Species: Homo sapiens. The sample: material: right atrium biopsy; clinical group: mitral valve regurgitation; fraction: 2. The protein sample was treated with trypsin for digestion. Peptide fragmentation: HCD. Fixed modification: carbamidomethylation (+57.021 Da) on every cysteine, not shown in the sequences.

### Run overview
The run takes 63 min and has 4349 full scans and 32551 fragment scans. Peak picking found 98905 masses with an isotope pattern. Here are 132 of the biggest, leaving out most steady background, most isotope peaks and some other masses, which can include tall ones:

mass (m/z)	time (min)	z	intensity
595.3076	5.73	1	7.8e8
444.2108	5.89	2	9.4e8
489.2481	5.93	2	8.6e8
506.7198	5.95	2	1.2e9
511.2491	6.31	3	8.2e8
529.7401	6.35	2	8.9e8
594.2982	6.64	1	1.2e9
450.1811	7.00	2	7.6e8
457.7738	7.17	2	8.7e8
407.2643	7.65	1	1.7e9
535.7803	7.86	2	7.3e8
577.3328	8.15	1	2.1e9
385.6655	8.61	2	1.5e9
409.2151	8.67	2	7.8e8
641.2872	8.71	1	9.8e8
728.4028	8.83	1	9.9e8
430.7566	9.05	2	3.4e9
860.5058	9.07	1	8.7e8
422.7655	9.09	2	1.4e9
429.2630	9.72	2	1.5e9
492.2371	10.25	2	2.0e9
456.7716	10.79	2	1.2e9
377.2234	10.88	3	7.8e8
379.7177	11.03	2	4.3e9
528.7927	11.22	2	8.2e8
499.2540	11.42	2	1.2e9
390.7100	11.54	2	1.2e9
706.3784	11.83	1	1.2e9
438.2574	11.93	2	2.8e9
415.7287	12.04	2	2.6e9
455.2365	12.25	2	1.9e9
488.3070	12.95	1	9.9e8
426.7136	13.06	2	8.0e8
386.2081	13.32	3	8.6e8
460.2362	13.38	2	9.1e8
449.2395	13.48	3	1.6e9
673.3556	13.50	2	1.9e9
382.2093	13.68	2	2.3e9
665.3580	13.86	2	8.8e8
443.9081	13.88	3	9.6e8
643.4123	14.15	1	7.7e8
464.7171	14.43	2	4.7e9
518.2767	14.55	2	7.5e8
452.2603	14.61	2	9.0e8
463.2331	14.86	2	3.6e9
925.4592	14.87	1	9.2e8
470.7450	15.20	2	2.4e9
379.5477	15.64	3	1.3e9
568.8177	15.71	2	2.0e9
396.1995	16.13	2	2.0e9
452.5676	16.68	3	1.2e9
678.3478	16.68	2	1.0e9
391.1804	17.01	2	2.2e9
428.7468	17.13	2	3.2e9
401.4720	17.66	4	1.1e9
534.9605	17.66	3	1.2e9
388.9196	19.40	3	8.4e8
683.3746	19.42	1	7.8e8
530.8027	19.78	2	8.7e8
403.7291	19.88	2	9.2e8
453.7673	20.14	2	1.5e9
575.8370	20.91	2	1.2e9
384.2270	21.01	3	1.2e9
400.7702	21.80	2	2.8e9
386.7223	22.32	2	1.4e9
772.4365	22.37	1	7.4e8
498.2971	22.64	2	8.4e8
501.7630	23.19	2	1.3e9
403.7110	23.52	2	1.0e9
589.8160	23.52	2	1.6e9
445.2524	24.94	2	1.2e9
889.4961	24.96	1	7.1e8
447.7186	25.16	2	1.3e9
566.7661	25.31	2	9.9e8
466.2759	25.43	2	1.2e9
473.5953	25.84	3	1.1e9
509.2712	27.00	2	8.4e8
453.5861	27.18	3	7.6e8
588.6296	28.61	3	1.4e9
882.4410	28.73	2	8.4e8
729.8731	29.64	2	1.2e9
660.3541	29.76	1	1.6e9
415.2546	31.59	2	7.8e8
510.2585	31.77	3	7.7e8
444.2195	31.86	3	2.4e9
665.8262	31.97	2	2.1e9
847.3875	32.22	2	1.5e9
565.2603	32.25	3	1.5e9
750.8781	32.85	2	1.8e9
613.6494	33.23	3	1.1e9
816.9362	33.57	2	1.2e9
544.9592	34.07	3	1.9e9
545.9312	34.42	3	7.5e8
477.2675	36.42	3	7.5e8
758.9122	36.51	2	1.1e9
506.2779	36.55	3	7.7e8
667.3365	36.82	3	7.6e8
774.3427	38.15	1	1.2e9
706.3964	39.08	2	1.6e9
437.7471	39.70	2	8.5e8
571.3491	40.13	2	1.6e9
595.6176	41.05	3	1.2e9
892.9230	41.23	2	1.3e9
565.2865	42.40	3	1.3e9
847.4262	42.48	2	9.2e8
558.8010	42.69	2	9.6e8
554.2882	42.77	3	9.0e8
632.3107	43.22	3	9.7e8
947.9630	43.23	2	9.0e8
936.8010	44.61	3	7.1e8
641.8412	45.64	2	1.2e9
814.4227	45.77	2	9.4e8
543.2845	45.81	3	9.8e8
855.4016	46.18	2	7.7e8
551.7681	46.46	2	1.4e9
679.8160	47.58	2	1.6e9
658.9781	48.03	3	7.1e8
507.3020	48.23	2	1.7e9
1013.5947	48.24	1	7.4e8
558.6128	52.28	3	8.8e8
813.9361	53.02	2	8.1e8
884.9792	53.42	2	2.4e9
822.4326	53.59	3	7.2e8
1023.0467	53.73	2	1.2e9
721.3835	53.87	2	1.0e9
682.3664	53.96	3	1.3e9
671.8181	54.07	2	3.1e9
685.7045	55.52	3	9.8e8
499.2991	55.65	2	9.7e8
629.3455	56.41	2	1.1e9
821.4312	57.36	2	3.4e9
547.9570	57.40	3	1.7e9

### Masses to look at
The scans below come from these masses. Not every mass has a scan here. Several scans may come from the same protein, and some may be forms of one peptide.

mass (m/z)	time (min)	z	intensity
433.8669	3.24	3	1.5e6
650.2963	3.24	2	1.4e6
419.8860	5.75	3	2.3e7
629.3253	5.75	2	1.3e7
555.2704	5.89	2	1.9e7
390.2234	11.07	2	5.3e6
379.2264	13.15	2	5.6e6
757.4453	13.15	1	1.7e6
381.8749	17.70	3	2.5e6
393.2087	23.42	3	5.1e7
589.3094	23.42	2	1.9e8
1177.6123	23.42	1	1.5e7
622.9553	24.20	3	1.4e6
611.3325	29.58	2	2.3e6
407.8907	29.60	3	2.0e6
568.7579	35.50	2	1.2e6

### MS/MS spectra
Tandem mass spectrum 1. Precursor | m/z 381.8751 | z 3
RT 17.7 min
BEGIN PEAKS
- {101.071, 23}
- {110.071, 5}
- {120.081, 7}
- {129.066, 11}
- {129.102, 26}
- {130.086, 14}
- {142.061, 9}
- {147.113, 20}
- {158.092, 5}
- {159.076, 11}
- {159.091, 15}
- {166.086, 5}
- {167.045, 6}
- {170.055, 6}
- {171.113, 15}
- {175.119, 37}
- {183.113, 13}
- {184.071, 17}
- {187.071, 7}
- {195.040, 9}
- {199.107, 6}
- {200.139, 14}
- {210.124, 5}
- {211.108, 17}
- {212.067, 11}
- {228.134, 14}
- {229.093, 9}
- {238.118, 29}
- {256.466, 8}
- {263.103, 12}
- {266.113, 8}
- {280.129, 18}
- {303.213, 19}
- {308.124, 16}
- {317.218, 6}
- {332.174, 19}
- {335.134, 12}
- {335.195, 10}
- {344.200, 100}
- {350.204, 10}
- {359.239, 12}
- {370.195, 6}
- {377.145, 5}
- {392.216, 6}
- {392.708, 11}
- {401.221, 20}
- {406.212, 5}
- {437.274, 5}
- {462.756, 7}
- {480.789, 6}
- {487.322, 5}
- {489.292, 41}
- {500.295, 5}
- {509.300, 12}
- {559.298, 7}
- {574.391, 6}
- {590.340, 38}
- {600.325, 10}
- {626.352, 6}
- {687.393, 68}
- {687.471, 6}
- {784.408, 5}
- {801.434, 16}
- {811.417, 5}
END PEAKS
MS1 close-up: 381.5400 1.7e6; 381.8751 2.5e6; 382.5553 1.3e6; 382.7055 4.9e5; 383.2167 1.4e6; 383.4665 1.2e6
Peak identities:
175.119: y1+
303.213: y2+
489.292: y3+
590.340: y4+
687.393: y5+
344.200: y5++
801.434: y6+
401.221: y6++
229.093: b2+
158.092: y1-NH3+
335.195: y5-H2O++
784.408: y6-NH3+
392.216: y6-H2O++
392.708: y6-NH3++
212.067: b2-NH3+
171.113: internal-PT-CO
199.107: internal-PT
200.139: internal-NL-CO
228.134: internal-NL
159.091: imm. W
Top candidate: NNLNPTWKR selected as M+1
Chance of being right: 99%
Alternative assignments: none in contention

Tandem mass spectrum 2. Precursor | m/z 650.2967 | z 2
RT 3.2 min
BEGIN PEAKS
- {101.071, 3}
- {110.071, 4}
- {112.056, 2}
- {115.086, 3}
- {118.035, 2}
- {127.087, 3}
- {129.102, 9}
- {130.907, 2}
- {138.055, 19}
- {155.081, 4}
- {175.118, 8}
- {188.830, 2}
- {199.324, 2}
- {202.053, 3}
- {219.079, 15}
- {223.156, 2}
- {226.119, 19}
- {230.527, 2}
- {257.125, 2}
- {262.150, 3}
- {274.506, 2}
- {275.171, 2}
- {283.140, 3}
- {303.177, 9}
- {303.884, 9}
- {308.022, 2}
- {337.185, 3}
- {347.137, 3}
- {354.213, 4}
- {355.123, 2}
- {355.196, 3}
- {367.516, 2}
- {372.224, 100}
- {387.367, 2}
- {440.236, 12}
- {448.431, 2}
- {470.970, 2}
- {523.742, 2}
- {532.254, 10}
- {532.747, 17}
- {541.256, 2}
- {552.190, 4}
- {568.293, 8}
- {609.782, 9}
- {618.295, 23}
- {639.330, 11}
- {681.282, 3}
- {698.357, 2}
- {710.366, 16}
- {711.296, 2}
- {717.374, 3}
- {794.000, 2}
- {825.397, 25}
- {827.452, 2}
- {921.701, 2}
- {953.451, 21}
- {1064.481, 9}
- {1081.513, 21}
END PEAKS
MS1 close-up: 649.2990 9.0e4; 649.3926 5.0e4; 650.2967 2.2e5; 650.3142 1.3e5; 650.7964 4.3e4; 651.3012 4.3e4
Peak identities:
175.118: y1+
303.177: y3+
440.236: y4+
568.293: y5+
639.330: y6+
710.366: y7+
825.397: y8+
953.451: y9+
1081.513: y10+
541.256: y10++
219.079: b2+
347.137: b3+
1064.481: y10-NH3+
532.254: y10-H2O++
532.747: y10-NH3++
155.081: b2-CH4SO+
283.140: b3-CH4SO+
618.295: p-CH4SO++
257.125: internal-QQ
101.071: imm. Q
110.071: imm. H
Top candidate: AM(+15.99)QQDAAQHGAR
Chance of being right: 99%
Alternative assignments: none in contention

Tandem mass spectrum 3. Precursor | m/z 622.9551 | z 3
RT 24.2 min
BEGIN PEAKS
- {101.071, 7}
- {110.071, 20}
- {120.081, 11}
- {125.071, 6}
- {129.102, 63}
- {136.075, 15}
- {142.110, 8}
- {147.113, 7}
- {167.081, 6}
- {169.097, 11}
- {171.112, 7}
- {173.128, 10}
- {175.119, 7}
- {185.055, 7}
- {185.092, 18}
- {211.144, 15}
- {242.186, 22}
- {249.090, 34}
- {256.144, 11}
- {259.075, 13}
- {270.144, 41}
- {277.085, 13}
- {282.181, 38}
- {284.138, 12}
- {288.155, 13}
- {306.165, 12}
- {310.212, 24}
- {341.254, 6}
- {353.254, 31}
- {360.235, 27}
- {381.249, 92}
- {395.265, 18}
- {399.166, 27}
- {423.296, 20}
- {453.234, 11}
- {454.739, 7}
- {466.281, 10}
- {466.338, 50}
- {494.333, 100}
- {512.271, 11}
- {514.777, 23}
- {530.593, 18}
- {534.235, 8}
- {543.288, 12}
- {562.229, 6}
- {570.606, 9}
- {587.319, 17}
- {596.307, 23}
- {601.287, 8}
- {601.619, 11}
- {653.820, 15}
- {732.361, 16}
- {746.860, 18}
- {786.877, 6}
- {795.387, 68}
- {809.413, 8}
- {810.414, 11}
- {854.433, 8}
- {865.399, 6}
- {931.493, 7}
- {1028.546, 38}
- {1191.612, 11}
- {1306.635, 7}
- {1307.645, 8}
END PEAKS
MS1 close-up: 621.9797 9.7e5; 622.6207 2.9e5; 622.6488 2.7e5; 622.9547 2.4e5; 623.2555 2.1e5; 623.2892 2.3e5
Peak identities:
175.119: y1+
360.235: y3+
732.361: y6+
931.493: y8+
1028.546: y9+
514.777: y9++
1191.612: y10+
596.307: y10++
1306.635: y11+
653.820: y11++
746.860: y12++
795.387: y13++
530.593: y13+++
277.085: b2+
786.877: y13-NH3++
259.075: b2-H2O+
249.090: a2+
601.287: p-CH4SO+++
399.166: internal-PWD
562.229: internal-PWDY
101.071: imm. Q
136.075: imm. Y
601.619: p-CH4SO+++ M+1
1307.645: y11+ M+1
Top candidate: M(+15.99)EPWDYPAKQEDKGR selected as M+1
Chance of being right: 99%
Alternative assignments: none in contention

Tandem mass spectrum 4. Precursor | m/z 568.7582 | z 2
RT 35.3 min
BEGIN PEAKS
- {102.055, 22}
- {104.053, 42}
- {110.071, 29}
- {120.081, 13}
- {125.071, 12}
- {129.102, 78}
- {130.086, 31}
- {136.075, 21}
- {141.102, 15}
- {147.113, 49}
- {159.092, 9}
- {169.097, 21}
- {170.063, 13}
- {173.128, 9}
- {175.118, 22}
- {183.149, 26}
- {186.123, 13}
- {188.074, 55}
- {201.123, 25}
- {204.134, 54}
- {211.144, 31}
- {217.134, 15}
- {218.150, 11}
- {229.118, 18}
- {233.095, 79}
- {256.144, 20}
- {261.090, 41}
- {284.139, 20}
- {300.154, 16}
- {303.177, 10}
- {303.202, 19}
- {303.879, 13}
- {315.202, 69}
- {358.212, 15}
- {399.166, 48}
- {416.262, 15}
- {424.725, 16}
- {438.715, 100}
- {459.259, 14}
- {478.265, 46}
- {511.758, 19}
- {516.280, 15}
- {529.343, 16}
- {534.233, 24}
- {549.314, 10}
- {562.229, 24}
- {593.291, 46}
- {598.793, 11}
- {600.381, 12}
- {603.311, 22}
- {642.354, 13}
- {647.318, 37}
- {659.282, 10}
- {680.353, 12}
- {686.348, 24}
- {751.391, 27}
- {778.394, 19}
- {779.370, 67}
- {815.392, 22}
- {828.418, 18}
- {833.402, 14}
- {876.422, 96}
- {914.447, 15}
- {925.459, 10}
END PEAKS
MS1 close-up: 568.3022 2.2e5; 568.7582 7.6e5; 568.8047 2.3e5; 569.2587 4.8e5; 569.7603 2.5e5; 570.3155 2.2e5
Peak identities:
147.113: y1+
218.150: y2+
315.202: y3+
478.265: y4+
593.291: y5+
779.370: y6+
876.422: y7+
438.715: y7++
261.090: b2+
129.102: y1-H2O+
130.086: y1-NH3+
201.123: y2-NH3+
233.095: a2+
141.102: internal-PA-CO
169.097: internal-PA
256.144: internal-PW-CO
284.139: internal-PW
399.166: internal-PWD
562.229: internal-PWDY
659.282: internal-PWDYP
102.055: imm. E
104.053: imm. M
136.075: imm. Y
159.092: imm. W
Top candidate: MEPWDYPAK
Chance of being right: 99%
Alternative assignments: none in contention

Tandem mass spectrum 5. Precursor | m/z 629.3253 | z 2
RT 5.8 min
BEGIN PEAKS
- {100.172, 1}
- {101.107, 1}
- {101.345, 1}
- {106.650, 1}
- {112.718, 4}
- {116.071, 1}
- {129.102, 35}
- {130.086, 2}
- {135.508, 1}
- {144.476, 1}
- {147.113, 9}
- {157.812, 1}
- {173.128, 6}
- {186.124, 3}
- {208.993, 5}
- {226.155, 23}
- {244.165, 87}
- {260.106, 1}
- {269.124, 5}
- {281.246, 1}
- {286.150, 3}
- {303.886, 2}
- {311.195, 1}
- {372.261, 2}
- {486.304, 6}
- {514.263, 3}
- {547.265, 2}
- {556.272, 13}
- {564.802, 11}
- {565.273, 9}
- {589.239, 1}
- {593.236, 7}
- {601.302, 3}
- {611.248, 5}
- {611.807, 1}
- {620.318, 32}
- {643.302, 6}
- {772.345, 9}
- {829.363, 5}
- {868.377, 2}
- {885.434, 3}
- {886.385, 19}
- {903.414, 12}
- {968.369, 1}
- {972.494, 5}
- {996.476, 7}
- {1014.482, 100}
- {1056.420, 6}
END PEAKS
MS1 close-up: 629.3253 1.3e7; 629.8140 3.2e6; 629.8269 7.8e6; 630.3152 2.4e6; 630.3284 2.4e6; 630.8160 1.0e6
Peak identities:
147.113: y1+
244.165: y2+
372.261: y3+
486.304: y5+
972.494: y9+
564.802: y10++
286.150: b2+
514.263: b4+
643.302: b5+
772.345: b6+
829.363: b7+
886.385: b8+
1014.482: b9+
556.272: b10++
129.102: y1-H2O+
130.086: y1-NH3+
226.155: y2-H2O+
269.124: b2-NH3+
868.377: b8-H2O+
996.476: b9-H2O+
547.265: b10-H2O++
620.318: p-H2O++
186.124: internal-GK
101.107: imm. K
Top candidate: ERVEEEGGKPK
Chance of being right: 99%
Alternative assignments: none in contention

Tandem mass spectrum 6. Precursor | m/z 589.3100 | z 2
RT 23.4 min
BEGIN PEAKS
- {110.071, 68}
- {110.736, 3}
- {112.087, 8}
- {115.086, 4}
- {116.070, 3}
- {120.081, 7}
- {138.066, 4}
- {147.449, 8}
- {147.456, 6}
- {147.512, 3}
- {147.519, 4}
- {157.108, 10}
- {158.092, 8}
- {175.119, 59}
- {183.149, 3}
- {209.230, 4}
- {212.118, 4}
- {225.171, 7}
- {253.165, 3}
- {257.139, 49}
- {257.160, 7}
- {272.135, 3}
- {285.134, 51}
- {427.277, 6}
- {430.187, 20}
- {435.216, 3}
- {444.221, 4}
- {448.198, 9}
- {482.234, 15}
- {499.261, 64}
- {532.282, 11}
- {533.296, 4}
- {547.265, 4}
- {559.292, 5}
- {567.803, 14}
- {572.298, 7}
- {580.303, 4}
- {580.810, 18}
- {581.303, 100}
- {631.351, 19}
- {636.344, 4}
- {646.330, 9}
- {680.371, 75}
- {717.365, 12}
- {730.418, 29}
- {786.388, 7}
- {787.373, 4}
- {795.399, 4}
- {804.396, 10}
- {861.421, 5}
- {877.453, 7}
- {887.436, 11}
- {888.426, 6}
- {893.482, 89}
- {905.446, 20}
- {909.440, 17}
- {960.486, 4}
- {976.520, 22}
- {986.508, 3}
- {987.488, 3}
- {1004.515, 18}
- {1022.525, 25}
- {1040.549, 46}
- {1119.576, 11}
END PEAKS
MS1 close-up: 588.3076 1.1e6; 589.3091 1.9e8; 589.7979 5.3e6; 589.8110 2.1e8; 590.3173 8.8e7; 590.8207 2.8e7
Peak identities:
175.119: y1+
532.282: y5+
631.351: y6+
730.418: y7+
893.482: y8+
1040.549: y9+
285.134: b2+
448.198: b3+
547.265: b4+
646.330: b5+
157.108: y1-H2O+
158.092: y1-NH3+
272.135: y2-NH3+
430.187: b3-H2O+
257.139: a2+
580.303: p-H2O++
110.071: imm. H
112.087: imm. R-NH3
120.081: imm. F
Top candidate: HFYVVTAANR
Chance of being right: 98%
Alternative assignments: none in contention

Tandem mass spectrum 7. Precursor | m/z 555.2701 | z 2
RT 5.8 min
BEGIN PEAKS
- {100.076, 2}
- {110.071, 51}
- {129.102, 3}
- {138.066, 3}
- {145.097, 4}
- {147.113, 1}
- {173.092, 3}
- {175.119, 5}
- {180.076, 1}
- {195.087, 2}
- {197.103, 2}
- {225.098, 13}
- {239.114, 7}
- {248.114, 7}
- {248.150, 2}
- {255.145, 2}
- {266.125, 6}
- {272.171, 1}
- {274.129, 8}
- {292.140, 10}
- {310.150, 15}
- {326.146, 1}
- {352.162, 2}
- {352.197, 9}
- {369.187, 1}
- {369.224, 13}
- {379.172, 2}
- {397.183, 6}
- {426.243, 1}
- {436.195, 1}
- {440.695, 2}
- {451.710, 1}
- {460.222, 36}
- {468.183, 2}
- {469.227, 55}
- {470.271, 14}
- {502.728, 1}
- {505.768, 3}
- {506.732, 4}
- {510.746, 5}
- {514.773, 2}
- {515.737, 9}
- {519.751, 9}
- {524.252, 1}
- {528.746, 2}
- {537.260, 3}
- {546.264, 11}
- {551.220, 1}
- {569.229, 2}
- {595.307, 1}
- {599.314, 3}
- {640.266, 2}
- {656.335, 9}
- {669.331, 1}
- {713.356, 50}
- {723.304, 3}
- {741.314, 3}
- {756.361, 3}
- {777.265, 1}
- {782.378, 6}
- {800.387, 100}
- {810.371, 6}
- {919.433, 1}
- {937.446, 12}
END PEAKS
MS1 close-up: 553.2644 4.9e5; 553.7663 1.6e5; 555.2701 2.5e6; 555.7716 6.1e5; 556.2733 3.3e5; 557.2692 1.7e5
Peak identities:
175.119: y1+
272.171: y2+
369.224: y3+
470.271: y4+
599.314: y5+
656.335: y6+
713.356: y7+
800.387: y8+
937.446: y9+
469.227: y9++
519.751: y10++
173.092: b2+
310.150: b3+
397.183: b4+
640.266: b7+
741.314: b8+
255.145: y2-NH3+
352.197: y3-NH3+
782.378: y8-H2O+
919.433: y9-H2O+
460.222: y9-H2O++
510.746: y10-H2O++
292.140: b3-H2O+
379.172: b4-H2O+
436.195: b5-H2O+
723.304: b8-H2O+
145.097: a2+
369.187: a4+
546.264: p-H2O++
197.103: internal-HS-CO
225.098: internal-HS
239.114: internal-TH
326.146: internal-THS
110.071: imm. H
Top candidate: ATHSGGETPPR
Chance of being right: 99%
Alternative assignments: none in contention

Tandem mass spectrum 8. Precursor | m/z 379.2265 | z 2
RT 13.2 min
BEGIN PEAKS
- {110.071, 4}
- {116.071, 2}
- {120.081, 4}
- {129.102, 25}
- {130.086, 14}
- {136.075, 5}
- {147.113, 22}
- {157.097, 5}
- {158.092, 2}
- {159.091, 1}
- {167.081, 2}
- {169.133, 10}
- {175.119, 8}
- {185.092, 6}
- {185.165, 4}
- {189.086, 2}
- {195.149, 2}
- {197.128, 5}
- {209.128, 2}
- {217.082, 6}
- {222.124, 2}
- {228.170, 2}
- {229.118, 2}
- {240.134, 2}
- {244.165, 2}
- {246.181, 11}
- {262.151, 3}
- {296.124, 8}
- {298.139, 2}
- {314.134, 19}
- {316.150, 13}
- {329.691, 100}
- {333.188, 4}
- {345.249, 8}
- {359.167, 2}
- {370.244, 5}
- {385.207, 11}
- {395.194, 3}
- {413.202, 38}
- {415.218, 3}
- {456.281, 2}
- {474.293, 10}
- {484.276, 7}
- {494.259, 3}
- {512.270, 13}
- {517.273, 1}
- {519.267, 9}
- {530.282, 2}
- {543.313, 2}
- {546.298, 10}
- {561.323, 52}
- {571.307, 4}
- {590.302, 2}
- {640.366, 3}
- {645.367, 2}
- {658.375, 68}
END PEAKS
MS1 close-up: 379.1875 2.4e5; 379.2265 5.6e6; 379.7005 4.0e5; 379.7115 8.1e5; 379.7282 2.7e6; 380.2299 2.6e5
Peak identities:
147.113: y1+
246.181: y2+
345.249: y3+
474.293: y4+
561.323: y5+
658.375: y6+
329.691: y6++
197.128: b2+
413.202: b4+
512.270: b5+
129.102: y1-H2O+
130.086: y1-NH3+
228.170: y2-H2O+
456.281: y4-H2O+
543.313: y5-H2O+
640.366: y6-H2O+
395.194: b4-H2O+
494.259: b5-H2O+
169.133: a2+
385.207: a4+
484.276: a5+
157.097: internal-PS-CO
167.081: internal-PS-H2O
185.092: internal-PS
189.086: internal-SE-CO
217.082: internal-SE
229.118: internal-EV
296.124: internal-PSE-H2O
298.139: internal-SEV-H2O
314.134: internal-PSE
316.150: internal-SEV
415.218: internal-SEVV
Top candidate: VPSEVVK
Chance of being right: 99%
Alternative assignments: none in contention

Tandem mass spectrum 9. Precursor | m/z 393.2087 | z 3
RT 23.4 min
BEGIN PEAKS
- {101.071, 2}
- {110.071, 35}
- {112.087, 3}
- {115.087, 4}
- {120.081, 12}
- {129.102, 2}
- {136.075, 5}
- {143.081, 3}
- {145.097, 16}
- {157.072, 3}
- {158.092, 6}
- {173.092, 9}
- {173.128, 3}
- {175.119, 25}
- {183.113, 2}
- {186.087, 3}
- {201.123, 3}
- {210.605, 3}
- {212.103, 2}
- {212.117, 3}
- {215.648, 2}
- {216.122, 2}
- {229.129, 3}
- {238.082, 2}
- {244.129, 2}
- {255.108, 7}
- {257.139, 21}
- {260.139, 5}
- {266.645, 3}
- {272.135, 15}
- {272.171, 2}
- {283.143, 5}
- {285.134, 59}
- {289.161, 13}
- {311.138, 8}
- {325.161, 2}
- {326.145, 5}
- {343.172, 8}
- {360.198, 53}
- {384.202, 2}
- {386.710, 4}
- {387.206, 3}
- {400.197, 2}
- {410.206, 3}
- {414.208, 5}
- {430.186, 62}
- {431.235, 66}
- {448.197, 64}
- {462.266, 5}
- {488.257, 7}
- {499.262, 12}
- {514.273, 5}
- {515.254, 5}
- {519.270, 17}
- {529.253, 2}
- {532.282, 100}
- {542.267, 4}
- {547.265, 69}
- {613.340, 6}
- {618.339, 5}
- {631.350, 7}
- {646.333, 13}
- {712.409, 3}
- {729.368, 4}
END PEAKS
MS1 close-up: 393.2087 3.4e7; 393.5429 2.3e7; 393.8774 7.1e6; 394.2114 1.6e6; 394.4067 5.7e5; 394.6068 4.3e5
Same neutral mass as scan 6, in a different charge state and at about the same time. Recurring here: that scan's b2+, b3+, b4+, b5+, y1+, y5+ and y6+.
Peak identities:
175.119: y1+
289.161: y2+
360.198: y3+
431.235: y4+
216.122: y4++
532.282: y5+
266.645: y5++
631.350: y6+
285.134: b2+
448.197: b3+
547.265: b4+
646.333: b5+
158.092: y1-NH3+
272.135: y2-NH3+
343.172: y3-NH3+
414.208: y4-NH3+
514.273: y5-H2O+
515.254: y5-NH3+
613.340: y6-H2O+
712.409: y7-H2O+
430.186: b3-H2O+
529.253: b4-H2O+
729.368: b6-H2O+
257.139: a2+
519.270: a4+
618.339: a5+
387.206: p-H2O+++
115.087: internal-AA-CO
143.081: internal-AA
145.097: internal-TA-CO
173.092: internal-TA
173.128: internal-VT-CO
183.113: internal-VT-H2O
186.087: internal-AN
201.123: internal-VT
244.129: internal-TAA
283.143: internal-FY-CO
311.138: internal-FY
410.206: internal-FYV
110.071: imm. H
112.087: imm. R-NH3
120.081: imm. F
136.075: imm. Y
Top candidate: HFYVVTAANR
Chance of being right: 99%
Alternative assignments: none in contention

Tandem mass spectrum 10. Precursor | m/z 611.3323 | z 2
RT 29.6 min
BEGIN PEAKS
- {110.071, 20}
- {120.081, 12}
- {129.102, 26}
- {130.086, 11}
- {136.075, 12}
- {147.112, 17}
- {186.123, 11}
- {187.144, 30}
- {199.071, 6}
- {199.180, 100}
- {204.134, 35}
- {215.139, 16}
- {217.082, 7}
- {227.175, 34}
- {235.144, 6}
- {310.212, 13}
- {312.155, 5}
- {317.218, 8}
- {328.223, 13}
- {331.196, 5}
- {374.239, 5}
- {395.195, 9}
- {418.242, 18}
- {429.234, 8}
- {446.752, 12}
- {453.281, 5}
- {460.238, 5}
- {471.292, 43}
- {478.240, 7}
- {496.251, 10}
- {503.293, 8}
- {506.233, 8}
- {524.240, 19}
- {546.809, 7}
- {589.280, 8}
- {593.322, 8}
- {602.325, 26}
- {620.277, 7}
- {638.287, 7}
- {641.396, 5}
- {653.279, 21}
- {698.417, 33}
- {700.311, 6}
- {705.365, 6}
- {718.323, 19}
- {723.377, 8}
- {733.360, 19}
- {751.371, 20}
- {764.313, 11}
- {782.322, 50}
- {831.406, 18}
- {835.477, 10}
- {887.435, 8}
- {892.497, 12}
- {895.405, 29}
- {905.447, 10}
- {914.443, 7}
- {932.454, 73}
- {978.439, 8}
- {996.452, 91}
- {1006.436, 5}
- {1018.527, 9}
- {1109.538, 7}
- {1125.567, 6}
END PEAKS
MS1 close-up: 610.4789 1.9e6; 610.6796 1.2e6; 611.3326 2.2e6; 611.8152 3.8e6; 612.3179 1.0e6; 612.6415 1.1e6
Peak identities:
147.112: y1+
204.134: y2+
317.218: y3+
374.239: y4+
471.292: y5+
641.396: y7+
698.417: y8+
835.477: y9+
418.242: y9++
892.497: y10+
446.752: y10++
503.293: y11++
546.809: y12++
217.082: b2+
524.240: b5+
638.287: b7+
751.371: b8+
905.447: b10+
1018.527: b11+
129.102: y1-H2O+
130.086: y1-NH3+
186.123: y2-H2O+
199.071: b2-H2O+
312.155: b3-H2O+
506.233: b5-H2O+
620.277: b7-H2O+
733.360: b8-H2O+
887.435: b10-H2O+
496.251: a5+
723.377: a8+
602.325: p-H2O++
110.071: imm. H
Top candidate: ESLGHGGLPGLGK
Chance of being right: 99%
Alternative assignments: none in contention
Probably mixed in: LITLEEEM(+15.99)TK, charge 2, m/z 611.82; its peaks: b2+ 227.175, b3+ 328.223, y3+ 395.195, y5+ 653.279, y6+ 782.322, y7+ 895.405, y8+ 996.452, y9+ 1109.538

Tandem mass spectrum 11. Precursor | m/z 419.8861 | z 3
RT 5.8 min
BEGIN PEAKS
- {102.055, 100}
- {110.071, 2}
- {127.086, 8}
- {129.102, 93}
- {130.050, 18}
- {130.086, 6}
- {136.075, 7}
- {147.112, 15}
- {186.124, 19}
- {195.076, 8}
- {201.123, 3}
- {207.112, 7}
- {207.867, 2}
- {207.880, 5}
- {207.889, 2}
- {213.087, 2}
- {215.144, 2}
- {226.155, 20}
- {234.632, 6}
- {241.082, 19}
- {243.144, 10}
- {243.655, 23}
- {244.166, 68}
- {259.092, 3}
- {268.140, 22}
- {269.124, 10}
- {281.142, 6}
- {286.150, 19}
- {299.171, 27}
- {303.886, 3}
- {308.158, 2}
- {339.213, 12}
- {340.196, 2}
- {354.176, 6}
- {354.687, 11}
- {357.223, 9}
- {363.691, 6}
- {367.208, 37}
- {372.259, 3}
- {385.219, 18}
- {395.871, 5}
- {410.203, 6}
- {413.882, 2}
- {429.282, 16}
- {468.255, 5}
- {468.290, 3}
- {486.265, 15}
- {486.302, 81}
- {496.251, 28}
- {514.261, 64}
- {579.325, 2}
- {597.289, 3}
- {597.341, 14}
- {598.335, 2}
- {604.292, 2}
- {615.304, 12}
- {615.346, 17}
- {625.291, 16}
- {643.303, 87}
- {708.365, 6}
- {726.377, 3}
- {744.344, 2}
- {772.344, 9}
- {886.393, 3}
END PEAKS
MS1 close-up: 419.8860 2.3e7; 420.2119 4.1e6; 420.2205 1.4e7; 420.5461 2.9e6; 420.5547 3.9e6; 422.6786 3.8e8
Same neutral mass as scan 5, in a different charge state and at about the same time. The peaks in common include scan 5's b4+, b5+, b6+, b8+, y1+, y2+, y3+ and y5+.
Peak identities:
147.112: y1+
244.166: y2+
372.259: y3+
429.282: y4+
215.144: y4++
486.302: y5+
243.655: y5++
615.346: y6+
286.150: b2+
385.219: b3+
514.261: b4+
643.303: b5+
772.344: b6+
886.393: b8+
129.102: y1-H2O+
130.086: y1-NH3+
226.155: y2-H2O+
299.171: y6-H2O++
726.377: y7-H2O+
363.691: y7-H2O++
268.140: b2-H2O+
269.124: b2-NH3+
367.208: b3-H2O+
496.251: b4-H2O+
625.291: b5-H2O+
102.055: a1+
357.223: a3+
486.265: a4+
615.304: a5+
413.882: p-H2O+++
186.124: internal-GK
241.082: internal-EE-H2O
243.144: internal-GGK
259.092: internal-EE
340.196: internal-GGKP
Top candidate: ERVEEEGGKPK
Chance of being right: 99%
Alternative assignments: none in contention

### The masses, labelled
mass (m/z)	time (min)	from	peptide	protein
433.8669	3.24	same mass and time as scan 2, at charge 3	AM(+15.99)QQDAAQHGAR	MYLK3
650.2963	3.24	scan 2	AM(+15.99)QQDAAQHGAR	MYLK3
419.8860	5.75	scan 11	ERVEEEGGKPK	MYLK3
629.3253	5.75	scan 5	ERVEEEGGKPK	MYLK3
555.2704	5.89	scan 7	ATHSGGETPPR	MYLK3
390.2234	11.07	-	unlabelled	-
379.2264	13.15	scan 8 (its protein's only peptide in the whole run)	VPSEVVK	SLC25A26 (rests on one peptide)
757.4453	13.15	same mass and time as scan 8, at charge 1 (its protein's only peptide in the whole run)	VPSEVVK	SLC25A26 (rests on one peptide)
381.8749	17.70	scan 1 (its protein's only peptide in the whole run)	NNLNPTWKR selected as M+1	CPNE1 (rests on one peptide)
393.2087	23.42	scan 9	HFYVVTAANR	MYLK3
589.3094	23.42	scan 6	HFYVVTAANR	MYLK3
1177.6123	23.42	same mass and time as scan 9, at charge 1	HFYVVTAANR	MYLK3
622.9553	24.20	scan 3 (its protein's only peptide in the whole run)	M(+15.99)EPWDYPAKQEDKGR selected as M+1	MRPS34 (rests on one peptide)
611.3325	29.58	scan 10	ESLGHGGLPGLGK	MYLK3
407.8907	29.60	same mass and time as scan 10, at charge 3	ESLGHGGLPGLGK	MYLK3
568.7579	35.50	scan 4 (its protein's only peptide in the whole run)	MEPWDYPAK	MRPS34 (rests on one peptide)

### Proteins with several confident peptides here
- Scans 2, 5, 6, 7, 9, 10 and 11: 5 peptides of Myosin light chain kinase 3 (MYLK3, Q32MK0). These scans cover residues 7-19, 99-110, 162-172, 324-334 and 802-811 of its 819 residues.
- Scans 3 and 4: 2 peptides of Small ribosomal subunit protein mS34 (MRPS34, P82930). These scans cover residues 198-212 of its 218 residues.